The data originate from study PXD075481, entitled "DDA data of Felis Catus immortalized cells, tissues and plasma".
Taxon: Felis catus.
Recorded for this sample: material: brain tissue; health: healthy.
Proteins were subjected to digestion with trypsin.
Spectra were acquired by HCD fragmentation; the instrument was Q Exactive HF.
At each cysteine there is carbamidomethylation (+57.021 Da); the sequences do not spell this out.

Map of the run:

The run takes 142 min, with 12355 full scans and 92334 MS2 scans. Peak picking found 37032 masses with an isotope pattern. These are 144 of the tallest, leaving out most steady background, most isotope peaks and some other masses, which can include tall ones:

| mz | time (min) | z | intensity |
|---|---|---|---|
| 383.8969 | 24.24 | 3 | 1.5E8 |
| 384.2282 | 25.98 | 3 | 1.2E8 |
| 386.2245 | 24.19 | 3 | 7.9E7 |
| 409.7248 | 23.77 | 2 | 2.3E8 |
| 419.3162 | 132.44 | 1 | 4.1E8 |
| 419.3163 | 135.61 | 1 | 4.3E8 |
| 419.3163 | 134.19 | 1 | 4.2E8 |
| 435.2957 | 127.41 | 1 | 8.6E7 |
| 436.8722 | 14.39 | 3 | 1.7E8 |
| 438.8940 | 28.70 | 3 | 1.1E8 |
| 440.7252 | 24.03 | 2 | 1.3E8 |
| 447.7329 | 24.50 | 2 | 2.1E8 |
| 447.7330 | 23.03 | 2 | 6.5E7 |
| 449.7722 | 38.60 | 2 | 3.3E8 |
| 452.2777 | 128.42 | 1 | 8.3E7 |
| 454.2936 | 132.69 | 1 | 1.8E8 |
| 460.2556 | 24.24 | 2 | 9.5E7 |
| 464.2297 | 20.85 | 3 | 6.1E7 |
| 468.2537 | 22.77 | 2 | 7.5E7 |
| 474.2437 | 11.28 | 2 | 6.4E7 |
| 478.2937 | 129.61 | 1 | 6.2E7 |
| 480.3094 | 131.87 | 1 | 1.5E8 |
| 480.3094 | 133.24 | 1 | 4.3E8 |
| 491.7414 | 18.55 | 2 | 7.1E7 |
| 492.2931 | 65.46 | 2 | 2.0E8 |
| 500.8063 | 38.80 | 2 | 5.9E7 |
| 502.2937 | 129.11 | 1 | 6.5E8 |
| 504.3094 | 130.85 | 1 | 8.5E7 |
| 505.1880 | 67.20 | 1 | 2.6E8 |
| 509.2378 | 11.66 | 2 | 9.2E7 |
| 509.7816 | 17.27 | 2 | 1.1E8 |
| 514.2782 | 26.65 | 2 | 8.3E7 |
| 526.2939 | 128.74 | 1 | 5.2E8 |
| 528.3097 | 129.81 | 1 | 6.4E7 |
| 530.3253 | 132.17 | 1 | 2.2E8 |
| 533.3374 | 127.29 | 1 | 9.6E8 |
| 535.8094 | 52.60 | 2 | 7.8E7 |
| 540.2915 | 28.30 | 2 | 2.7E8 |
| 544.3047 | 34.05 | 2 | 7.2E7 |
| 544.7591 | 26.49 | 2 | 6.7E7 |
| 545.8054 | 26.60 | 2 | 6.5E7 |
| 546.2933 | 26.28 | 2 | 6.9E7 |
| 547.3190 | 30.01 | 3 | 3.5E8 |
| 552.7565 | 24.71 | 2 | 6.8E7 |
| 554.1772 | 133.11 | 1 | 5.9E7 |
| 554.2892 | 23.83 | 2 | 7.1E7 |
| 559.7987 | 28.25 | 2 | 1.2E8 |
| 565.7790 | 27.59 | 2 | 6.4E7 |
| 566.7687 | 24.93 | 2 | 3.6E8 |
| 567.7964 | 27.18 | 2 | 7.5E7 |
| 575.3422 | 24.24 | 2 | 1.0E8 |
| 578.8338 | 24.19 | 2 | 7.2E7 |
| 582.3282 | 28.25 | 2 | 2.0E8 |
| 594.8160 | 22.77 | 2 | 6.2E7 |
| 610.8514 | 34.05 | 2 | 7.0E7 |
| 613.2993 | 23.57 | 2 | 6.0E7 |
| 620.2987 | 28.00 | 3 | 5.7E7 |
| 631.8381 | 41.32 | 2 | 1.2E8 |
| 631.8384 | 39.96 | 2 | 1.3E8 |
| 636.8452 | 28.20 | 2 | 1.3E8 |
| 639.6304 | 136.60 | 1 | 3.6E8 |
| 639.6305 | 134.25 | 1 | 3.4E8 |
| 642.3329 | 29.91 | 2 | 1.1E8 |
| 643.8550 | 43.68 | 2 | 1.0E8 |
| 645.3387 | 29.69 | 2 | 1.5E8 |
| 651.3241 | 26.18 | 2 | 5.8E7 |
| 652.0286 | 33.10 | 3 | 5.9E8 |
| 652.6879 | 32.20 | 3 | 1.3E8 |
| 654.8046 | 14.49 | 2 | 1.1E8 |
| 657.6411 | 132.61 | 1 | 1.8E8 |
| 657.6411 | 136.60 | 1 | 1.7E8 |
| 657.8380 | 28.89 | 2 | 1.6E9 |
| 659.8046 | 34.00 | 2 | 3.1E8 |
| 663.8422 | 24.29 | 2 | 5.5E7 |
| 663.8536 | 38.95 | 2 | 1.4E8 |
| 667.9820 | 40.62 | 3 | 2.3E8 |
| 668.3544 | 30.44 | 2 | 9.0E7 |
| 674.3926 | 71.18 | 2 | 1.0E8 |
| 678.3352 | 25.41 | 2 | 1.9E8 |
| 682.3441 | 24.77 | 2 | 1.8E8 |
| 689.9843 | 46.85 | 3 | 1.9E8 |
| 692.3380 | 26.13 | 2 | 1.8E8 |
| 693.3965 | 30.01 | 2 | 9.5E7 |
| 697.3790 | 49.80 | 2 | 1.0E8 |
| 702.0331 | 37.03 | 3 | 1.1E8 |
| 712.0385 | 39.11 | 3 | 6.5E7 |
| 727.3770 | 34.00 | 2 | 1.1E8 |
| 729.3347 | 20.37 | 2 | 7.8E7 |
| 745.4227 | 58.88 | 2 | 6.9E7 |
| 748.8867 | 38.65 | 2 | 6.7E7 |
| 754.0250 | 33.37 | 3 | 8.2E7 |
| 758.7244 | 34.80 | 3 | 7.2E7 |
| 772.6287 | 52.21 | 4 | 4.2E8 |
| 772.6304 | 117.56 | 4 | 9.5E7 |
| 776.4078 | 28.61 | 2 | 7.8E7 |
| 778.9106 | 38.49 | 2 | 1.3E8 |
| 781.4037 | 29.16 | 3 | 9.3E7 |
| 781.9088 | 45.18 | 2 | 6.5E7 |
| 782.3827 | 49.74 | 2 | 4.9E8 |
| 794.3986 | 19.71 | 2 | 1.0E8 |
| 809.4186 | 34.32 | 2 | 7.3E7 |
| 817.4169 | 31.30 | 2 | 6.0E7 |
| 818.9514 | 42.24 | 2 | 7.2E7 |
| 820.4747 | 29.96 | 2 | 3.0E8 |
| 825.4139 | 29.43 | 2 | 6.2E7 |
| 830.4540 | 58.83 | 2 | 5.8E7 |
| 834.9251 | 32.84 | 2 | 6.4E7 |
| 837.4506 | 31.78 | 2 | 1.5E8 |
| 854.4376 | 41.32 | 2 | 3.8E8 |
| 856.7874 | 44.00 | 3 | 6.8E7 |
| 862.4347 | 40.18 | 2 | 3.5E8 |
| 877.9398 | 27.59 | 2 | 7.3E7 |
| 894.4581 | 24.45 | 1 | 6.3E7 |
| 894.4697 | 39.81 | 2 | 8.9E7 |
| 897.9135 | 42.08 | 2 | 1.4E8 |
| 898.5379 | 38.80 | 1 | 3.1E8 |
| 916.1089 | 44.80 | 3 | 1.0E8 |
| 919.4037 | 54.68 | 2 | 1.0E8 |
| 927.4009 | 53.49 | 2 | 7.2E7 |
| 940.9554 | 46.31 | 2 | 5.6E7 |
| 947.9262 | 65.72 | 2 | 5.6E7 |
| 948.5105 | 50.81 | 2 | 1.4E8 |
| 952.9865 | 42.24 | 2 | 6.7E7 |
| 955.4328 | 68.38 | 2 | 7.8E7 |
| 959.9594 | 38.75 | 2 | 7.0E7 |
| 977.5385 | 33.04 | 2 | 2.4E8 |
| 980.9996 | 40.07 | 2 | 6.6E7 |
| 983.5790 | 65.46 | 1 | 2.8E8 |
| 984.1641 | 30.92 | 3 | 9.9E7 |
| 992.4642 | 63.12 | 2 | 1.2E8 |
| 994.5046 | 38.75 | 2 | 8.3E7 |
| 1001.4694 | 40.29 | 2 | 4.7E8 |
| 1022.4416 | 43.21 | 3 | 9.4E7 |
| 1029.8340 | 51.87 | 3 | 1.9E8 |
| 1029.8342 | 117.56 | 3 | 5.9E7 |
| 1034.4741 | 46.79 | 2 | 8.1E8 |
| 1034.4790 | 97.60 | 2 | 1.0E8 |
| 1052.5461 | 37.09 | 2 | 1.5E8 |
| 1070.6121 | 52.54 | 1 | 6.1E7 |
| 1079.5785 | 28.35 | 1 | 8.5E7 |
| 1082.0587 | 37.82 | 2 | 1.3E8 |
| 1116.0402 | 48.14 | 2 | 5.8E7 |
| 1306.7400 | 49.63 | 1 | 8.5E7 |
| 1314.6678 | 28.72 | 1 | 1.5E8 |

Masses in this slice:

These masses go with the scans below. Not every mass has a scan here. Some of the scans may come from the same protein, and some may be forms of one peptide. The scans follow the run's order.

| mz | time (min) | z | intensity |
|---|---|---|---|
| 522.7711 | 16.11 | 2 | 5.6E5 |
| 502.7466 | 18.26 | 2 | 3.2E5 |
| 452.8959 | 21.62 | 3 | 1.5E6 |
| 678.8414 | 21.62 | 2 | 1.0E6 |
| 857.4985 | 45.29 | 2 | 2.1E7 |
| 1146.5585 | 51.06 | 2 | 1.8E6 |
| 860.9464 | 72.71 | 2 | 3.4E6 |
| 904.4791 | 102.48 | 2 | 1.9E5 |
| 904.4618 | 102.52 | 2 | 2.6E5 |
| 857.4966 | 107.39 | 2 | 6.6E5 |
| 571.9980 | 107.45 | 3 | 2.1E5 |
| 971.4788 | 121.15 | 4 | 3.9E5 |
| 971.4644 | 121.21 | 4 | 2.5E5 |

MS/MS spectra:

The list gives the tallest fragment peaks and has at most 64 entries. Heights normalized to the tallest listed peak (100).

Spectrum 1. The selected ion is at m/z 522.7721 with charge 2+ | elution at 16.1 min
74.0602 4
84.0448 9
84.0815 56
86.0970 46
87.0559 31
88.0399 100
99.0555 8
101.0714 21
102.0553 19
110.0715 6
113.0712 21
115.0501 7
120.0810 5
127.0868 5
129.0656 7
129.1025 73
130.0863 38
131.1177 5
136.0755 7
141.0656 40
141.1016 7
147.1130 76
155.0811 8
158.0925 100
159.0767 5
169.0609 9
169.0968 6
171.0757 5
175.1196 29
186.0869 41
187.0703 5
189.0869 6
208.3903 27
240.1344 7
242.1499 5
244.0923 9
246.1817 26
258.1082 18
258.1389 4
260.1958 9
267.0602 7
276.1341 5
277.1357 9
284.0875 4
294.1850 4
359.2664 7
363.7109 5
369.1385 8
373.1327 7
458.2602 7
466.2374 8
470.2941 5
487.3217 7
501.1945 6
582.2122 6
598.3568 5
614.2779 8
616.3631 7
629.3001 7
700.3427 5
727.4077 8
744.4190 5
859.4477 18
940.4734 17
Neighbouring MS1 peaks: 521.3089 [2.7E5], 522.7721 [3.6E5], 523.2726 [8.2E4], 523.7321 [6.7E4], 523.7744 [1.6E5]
Assigned peaks:
- y1, 147.11
- y2, 246.18
- y3, 359.27
- y4, 487.32
- y5, 616.36
- y6, 744.42
- y7, 859.45
- b2, 186.09
- y1-H2O, 129.10
- y1-NH3, 130.09
- y4-NH3, 470.29
- y5-H2O, 598.36
- y6-NH3, 727.41
- y6-H2O 2+, 363.71
- b2-NH3, 169.06
- b3-NH3, 284.09
- a1, 87.06
- a2, 158.09
- int(AD-CO), 159.08
- int(AD), 187.07
- int(QL), 242.15
- int(DQ), 244.09
- int(QE), 258.11
- int(DQE), 373.13
- int(DQEQ), 501.19
- immonium E-H2O, 84.04
- immonium K-NH3, 84.08
- immonium L/I, 86.10
- immonium D, 88.04
- immonium Q, 101.07
- immonium E, 102.06
Proposed peptides:
1. NADQEQLVK (0.99)

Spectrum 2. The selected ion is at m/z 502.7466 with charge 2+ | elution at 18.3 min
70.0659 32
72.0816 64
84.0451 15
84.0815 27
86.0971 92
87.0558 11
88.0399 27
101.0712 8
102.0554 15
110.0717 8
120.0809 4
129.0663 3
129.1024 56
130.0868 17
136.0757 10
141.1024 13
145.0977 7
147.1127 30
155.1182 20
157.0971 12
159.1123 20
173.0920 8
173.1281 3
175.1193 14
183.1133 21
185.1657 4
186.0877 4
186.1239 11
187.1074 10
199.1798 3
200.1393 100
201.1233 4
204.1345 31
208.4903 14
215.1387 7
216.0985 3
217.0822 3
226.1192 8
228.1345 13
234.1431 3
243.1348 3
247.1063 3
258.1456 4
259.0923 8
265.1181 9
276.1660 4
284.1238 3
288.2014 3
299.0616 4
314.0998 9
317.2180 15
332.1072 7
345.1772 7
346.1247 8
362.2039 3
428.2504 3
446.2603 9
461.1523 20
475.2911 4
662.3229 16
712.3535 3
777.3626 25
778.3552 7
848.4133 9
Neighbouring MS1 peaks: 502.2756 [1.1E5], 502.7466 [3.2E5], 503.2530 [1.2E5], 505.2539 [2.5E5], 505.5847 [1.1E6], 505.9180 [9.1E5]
Assigned peaks:
- y1, 147.11
- y2, 204.13
- y3, 317.22
- y4, 446.26
- y7, 777.36
- b2, 228.13
- y1-H2O, 129.10
- y1-NH3, 130.09
- y2-H2O, 186.12
- y2-NH3, 187.11
- y4-H2O, 428.25
- a1, 87.06
- a2, 200.14
- int(DSE-H2O), 314.10
- int(DSE), 332.11
- int(SEE), 346.12
- int(DSEE), 461.15
- immonium E-H2O, 84.05
- immonium K-NH3, 84.08
- immonium L/I, 86.10
- immonium D, 88.04
- immonium E, 102.06
Proposed peptides:
1. NIDSEEIGK (0.99)

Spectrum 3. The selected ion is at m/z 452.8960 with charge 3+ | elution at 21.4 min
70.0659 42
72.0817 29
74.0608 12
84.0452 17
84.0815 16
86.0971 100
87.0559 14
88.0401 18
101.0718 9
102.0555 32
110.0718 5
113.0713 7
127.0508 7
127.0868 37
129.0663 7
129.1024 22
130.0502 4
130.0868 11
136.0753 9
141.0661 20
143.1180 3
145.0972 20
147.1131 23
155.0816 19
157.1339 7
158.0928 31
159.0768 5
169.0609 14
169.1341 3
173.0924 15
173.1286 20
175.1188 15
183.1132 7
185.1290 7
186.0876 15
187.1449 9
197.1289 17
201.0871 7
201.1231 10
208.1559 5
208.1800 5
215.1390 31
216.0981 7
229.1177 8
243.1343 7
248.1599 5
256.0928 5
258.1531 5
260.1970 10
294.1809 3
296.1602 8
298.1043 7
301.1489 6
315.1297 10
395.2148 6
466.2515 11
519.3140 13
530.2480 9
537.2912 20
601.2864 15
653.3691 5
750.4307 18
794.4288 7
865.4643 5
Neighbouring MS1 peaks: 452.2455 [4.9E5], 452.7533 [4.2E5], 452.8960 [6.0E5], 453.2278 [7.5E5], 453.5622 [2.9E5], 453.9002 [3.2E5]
Assigned peaks:
- y1, 175.12
- y4, 530.25
- y5, 601.29
- y5 2+, 301.15
- b2, 186.09
- b3, 315.13
- y3-CH4SO, 395.21
- y4-CH4SO, 466.25
- y5-CH4SO, 537.29
- y8-CH4SO, 794.43
- y9-CH4SO, 865.46
- b2-NH3, 169.06
- b3-NH3, 298.10
- a1, 87.06
- a2, 158.09
- int(AGS), 216.10
- immonium E-H2O, 84.05
- immonium L/I, 86.10
- immonium E, 102.06
- immonium H, 110.07
Proposed peptides:
1. NAEIAGSIAAHM[+15.9949]R (0.90)

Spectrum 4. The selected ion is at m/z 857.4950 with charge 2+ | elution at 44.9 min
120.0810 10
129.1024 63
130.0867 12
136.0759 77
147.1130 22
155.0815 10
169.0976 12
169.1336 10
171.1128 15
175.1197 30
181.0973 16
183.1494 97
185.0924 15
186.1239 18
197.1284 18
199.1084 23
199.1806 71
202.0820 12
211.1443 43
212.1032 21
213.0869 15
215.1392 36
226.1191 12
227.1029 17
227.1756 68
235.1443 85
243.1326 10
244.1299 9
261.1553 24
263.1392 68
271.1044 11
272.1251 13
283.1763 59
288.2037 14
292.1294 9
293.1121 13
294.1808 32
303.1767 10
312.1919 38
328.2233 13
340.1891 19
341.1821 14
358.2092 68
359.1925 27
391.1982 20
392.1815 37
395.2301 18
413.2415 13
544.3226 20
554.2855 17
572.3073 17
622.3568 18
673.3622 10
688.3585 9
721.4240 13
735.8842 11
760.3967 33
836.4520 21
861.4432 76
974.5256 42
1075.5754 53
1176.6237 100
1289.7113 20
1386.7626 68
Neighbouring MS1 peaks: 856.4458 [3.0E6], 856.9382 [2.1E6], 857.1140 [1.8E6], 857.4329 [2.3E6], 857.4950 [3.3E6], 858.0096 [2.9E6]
Assigned peaks:
- y1, 175.12
- y2, 303.18
- y4, 544.32
- y5, 673.36
- y6, 760.40
- y7, 861.44
- y8, 974.53
- y9, 1075.58
- y10, 1176.62
- y11, 1289.71
- y12, 1386.76
- b2, 227.18
- b3, 328.22
- a2, 199.18
- int(LTP-H2O), 294.18
- int(LTP), 312.19
- int(TPIT), 413.24
Proposed peptides:
1. LLTPITTLTSEQIQR (0.99)

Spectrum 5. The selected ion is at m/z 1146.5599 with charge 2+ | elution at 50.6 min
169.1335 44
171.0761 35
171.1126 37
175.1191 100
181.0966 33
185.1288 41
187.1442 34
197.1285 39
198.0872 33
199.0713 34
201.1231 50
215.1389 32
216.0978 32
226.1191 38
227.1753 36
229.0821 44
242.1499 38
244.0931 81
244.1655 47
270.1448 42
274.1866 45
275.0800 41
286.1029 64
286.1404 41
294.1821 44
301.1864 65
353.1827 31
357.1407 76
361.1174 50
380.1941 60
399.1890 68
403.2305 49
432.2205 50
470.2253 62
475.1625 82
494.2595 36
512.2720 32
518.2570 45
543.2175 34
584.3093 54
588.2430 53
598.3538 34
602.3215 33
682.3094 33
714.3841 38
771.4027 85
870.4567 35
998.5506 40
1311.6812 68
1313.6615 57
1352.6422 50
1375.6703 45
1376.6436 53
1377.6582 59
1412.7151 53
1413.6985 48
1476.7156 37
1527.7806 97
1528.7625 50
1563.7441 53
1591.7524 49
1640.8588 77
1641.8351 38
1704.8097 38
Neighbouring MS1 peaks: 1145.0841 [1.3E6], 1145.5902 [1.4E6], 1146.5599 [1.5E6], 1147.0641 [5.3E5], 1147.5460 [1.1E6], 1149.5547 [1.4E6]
Assigned peaks:
- y1, 175.12
- y2, 274.19
- y3, 403.23
- y4, 518.26
- y6, 714.38
- y7, 771.40
- y8, 870.46
- y13, 1375.67
- y14, 1476.72
- y15, 1591.75
- b3, 275.08
- b5, 475.16
- b6, 588.24
- y13-CH4SO, 1311.68
- int(CEA), 361.12
Proposed peptides:
1. GGCEAILDTGTSLM[+15.9949]VGPVDEVR (0.99)

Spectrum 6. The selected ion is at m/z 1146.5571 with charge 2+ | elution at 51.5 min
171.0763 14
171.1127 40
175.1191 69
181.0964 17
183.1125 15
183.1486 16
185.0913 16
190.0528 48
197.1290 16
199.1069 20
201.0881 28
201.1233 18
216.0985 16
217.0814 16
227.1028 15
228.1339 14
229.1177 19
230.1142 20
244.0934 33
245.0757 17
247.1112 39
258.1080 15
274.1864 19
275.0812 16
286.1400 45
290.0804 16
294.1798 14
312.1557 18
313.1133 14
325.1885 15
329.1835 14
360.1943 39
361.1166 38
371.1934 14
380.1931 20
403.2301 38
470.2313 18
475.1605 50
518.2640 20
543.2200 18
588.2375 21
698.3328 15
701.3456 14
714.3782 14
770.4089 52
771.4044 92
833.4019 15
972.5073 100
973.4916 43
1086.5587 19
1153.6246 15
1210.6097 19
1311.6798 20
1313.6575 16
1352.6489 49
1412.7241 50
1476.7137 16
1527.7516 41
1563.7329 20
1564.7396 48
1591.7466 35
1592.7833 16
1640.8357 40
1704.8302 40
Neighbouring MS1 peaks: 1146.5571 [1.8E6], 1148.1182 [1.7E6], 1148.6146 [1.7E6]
Same precursor as scan 5. Recurring here: scan 5's y1, y2, y3, y4, y6, y7, y14 and y15.
Assigned peaks:
- y1, 175.12
- y2, 274.19
- y3, 403.23
- y4, 518.26
- y6, 714.38
- y7, 771.40
- y14, 1476.71
- y15, 1591.75
- y16, 1704.83
- b3, 275.08
- b5, 475.16
- b6, 588.24
- y11-CH4SO, 1153.62
- int(PVD), 312.16
- int(LM[+15.9949]V), 360.19
- int(CEA), 361.12
Proposed peptides:
1. GGCEAILDTGTSLM[+15.9949]VGPVDEVR (0.99)

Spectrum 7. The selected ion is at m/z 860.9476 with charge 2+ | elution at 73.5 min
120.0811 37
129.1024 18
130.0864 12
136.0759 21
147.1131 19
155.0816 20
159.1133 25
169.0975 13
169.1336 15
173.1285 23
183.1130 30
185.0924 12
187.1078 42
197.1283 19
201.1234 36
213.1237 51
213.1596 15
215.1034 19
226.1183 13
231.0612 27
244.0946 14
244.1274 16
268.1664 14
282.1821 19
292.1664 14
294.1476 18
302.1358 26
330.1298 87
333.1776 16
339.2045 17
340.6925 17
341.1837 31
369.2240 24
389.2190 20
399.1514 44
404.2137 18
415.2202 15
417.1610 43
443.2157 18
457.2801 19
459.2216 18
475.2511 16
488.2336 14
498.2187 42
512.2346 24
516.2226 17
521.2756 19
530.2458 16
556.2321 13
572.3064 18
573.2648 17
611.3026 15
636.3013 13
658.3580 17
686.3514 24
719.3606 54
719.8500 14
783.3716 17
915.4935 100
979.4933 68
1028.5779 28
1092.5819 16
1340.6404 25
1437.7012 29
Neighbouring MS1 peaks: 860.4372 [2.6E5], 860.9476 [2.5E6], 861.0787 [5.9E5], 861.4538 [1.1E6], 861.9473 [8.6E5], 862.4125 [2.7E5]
Assigned peaks:
- y1, 147.11
- y2, 294.15
- y4, 521.28
- y5, 636.30
- y6, 783.37
- y8, 979.49
- y9, 1092.58
- b2, 201.12
- b4, 415.22
- b5, 530.25
- y1-H2O, 129.10
- y1-NH3, 130.09
- y3-H2O, 389.22
- y4-CH4SO, 457.28
- y5-CH4SO, 572.31
- y8-CH4SO, 915.49
- y9-CH4SO, 1028.58
- b2-H2O, 183.11
- b3-H2O, 282.18
- b5-H2O, 512.23
- b6-H2O, 611.30
- a2, 173.13
- int(SVD), 302.14
- int(VDD), 330.13
- int(SVDD), 417.16
- int(DDVL), 443.22
- int(PVFD), 459.22
- int(PVFDN), 573.26
- int(PVFDNL), 686.35
- immonium F, 120.08
Proposed peptides:
1. ISVDDVLPVFDNLM[+15.9949]K (0.99)

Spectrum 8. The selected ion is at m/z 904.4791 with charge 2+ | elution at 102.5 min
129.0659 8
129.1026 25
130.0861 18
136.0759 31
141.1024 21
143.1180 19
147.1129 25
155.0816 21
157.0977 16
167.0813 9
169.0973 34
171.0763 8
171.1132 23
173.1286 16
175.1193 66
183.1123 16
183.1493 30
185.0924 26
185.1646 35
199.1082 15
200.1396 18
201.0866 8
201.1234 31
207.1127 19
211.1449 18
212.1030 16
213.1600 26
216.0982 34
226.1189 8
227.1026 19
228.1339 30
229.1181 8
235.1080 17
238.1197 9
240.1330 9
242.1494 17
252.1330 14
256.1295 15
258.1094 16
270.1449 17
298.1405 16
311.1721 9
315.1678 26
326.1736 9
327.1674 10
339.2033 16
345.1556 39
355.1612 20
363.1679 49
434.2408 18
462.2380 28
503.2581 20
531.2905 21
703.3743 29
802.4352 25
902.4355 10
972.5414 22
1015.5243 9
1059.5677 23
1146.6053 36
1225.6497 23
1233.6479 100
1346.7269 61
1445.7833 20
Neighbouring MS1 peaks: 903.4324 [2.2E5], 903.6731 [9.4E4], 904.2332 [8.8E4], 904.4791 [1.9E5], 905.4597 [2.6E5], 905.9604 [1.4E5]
Assigned peaks:
- y1, 175.12
- y5, 503.26
- y7, 703.37
- y8, 802.44
- y10, 972.54
- y11, 1059.57
- y12, 1146.61
- y13, 1233.65
- y14, 1346.73
- y15, 1445.78
- b2, 235.11
- b3, 363.17
- b4, 462.24
- b3-H2O, 345.16
- a2, 207.11
- a4, 434.24
- int(SQV), 315.17
Proposed peptides:
1. FSQVISSSGIVSLGVGDR (0.99)

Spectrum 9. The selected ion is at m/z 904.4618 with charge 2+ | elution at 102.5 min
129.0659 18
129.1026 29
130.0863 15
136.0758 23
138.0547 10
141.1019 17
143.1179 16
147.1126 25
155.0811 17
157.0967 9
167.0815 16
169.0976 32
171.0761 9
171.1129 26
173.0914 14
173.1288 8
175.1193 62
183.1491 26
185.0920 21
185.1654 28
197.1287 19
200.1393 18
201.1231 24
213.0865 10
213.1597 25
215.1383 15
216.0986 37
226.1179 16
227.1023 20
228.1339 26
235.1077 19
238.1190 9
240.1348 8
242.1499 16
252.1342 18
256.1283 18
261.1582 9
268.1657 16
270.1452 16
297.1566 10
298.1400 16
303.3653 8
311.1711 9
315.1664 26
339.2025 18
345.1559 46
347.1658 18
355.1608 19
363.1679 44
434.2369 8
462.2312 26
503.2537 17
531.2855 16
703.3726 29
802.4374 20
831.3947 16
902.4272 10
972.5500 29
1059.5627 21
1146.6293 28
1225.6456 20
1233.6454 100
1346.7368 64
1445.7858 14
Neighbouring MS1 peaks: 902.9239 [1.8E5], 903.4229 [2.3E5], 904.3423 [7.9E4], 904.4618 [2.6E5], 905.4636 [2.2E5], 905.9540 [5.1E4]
Same precursor as scan 8 and at about the same time. Recurring here: scan 8's y7, y8, y10, y11, y12, y13, y14 and y15.
Assigned peaks:
- y1, 175.12
- y3, 347.17
- y5, 503.25
- y7, 703.37
- y8, 802.44
- y10, 972.55
- y11, 1059.56
- y12, 1146.63
- y13, 1233.65
- y14, 1346.74
- y15, 1445.79
- b2, 235.11
- b3, 363.17
- b4, 462.23
- b3-H2O, 345.16
- a4, 434.24
- int(SQV-H2O), 297.16
- int(SQV), 315.17
Proposed peptides:
1. FSQVISSSGIVSLGVGDR (0.90)

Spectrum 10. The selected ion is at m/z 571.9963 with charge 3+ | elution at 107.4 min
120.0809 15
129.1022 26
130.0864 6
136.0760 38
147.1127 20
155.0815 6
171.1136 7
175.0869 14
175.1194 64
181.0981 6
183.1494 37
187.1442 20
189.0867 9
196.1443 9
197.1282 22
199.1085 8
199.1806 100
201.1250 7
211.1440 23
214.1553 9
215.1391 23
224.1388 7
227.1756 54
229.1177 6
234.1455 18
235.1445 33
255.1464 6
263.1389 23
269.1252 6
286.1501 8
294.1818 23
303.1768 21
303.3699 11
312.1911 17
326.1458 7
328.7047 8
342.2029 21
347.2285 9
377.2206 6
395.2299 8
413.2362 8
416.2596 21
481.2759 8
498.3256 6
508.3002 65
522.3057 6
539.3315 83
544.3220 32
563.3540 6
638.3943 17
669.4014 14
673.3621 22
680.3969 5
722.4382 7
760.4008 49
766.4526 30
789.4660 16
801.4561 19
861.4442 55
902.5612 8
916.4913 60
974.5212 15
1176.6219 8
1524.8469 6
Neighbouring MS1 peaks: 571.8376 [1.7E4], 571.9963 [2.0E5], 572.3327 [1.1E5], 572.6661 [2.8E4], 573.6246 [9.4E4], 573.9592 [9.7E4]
Same neutral mass as scan 4, at another charge, but 63 min later. Recurring here: that scan's y1, y2, y4, y5, y6, y7, y8 and y10.
Assigned peaks:
- y1, 175.12
- y2, 303.18
- y3, 416.26
- y4, 544.32
- y5, 673.36
- y6, 760.40
- y7, 861.44
- y8, 974.52
- y10, 1176.62
- b2, 227.18
- y2-NH3, 286.15
- b7-H2O, 722.44
- a2, 199.18
- int(LTP-H2O), 294.18
- int(LTP), 312.19
Proposed peptides:
1. LLTPITTLTSEQIQR (0.99)

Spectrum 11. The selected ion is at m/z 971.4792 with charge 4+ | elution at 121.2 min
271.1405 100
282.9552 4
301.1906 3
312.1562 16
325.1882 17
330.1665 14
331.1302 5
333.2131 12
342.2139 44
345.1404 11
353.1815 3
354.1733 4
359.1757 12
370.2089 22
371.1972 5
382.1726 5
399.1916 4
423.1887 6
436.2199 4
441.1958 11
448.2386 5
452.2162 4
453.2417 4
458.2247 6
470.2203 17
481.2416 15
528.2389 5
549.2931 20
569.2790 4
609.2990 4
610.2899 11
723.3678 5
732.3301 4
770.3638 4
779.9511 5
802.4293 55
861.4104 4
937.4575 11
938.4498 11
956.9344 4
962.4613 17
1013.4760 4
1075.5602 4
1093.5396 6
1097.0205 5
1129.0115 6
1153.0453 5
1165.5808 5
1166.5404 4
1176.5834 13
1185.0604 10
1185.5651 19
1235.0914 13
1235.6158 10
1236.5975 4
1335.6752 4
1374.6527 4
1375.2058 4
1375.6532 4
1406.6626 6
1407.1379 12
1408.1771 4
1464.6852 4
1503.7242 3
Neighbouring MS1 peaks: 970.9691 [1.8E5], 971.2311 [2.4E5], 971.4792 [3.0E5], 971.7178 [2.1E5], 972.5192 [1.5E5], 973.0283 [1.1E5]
Assigned peaks:
- y3, 333.21
- y4, 448.24
- y5, 549.29
- y8, 802.43
- y9, 962.46
- y10, 1075.56
- y11, 1176.58
- y17 2+, 956.93
- y18 2+, 1013.48
- y21 2+, 1185.06
- y25 2+, 1406.66
- b3, 271.14
- b4, 370.21
- b4-NH3, 353.18
- b5-NH3, 481.24
- b6-H2O, 609.30
- b6-NH3, 610.29
- b7-NH3, 723.37
- b9-H2O, 938.45
- a4, 342.21
- int(ELS-H2O), 312.16
- int(ELS), 330.17
- int(SEQ), 345.14
- int(QELS), 458.22
- y21 2+ 13C, 1185.57
Proposed peptides:
1. VGNVQELSELSEQVLETLHDAM[+15.9949]HETLCPGVTDVSK at M+2 (0.85)

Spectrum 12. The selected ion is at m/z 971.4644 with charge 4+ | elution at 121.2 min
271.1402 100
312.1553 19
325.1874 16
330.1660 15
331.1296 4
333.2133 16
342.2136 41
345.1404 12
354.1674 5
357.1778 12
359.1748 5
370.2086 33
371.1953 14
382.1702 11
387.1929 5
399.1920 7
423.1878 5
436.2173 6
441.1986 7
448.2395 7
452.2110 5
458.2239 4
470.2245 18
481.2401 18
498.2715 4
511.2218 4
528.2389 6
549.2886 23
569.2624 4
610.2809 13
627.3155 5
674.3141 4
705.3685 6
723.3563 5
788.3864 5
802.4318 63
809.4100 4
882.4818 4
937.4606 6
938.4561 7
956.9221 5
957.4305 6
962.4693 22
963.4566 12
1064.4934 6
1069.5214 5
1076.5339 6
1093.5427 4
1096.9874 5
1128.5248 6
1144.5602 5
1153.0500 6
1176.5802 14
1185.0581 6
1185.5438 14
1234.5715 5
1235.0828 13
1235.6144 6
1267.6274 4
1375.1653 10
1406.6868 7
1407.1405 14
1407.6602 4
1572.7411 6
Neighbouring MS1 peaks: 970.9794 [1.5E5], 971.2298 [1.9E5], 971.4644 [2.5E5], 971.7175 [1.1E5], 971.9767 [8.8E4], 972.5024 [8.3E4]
Assigned peaks:
- y3, 333.21
- y4, 448.24
- y5, 549.29
- y7, 705.37
- y8, 802.43
- y9, 962.47
- y11, 1176.58
- y17 2+, 956.92
- y20 2+, 1128.52
- y21 2+, 1185.06
- y22 2+, 1234.57
- y25 2+, 1406.69
- b3, 271.14
- b4, 370.21
- b5, 498.27
- b6, 627.32
- b5-NH3, 481.24
- b6-NH3, 610.28
- b7-NH3, 723.36
- b8-H2O, 809.41
- b9-H2O, 938.46
- b12-H2O, 1267.63
- a4, 342.21
- int(ELS-H2O), 312.16
- int(ELS), 330.17
- int(SEQ), 345.14
- int(VQE), 357.18
- int(QEL), 371.20
- int(QELS), 458.22
- int(PGVTD), 470.22
- y17 2+ 13C, 957.43
- y22 2+ 13C, 1235.08
Proposed peptides:
1. VGNVQELSELSEQVLETLHDAM[+15.9949]HETLCPGVTDVSK at M+2 (0.50)
2. VGNVQELSELSEQ[+0.9840]VLETLHDAM[+15.9949]HETLCPGVTDVSK at M+1 (0.35)

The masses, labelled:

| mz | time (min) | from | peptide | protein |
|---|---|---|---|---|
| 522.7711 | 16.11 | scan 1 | NADQEQLVK | COL6A3 |
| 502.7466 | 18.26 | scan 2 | NIDSEEIGK | COL6A3 |
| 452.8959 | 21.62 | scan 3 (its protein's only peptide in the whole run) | NAEIAGSIAAHM[+15.9949]R | SCO1 (rests on one peptide) |
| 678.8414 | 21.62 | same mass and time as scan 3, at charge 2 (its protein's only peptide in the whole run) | NAEIAGSIAAHM[+15.9949]R | SCO1 (rests on one peptide) |
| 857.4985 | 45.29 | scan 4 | LLTPITTLTSEQIQR | COL6A3 |
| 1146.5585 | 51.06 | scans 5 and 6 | GGCEAILDTGTSLM[+15.9949]VGPVDEVR | Cathepsin D (A0ABI7W5T3) |
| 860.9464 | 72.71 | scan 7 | ISVDDVLPVFDNLM[+15.9949]K | Cathepsin D (A0ABI7W5T3) |
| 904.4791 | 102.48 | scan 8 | FSQVISSSGIVSLGVGDR | COL6A3 |
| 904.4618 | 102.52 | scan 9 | FSQVISSSGIVSLGVGDR | COL6A3 |
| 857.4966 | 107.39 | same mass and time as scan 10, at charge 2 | LLTPITTLTSEQIQR | COL6A3 |
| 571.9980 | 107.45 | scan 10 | LLTPITTLTSEQIQR | COL6A3 |
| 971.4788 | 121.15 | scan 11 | VGNVQELSELSEQVLETLHDAM[+15.9949]HETLCPGVTDVSK at M+2 | COL6A3 |
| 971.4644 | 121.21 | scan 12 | VGNVQELSELSEQVLETLHDAM[+15.9949]HETLCPGVTDVSK at M+2 (uncertain) | COL6A3 |

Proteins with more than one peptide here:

- Scans 1, 2, 4, 8, 9, 10, 11 and 12: 5 peptides of Collagen type VI alpha 3 chain (COL6A3, A0ABI7X184). These scans cover residues 1166-1174, 1198-1212, 1353-1370, 1574-1582 and 1593-1627 of its 2972 residues.
- Scans 5, 6 and 7: 2 peptides of Cathepsin D (A0ABI7W5T3). These scans cover residues 203-217 and 285-306 of its 409 residues.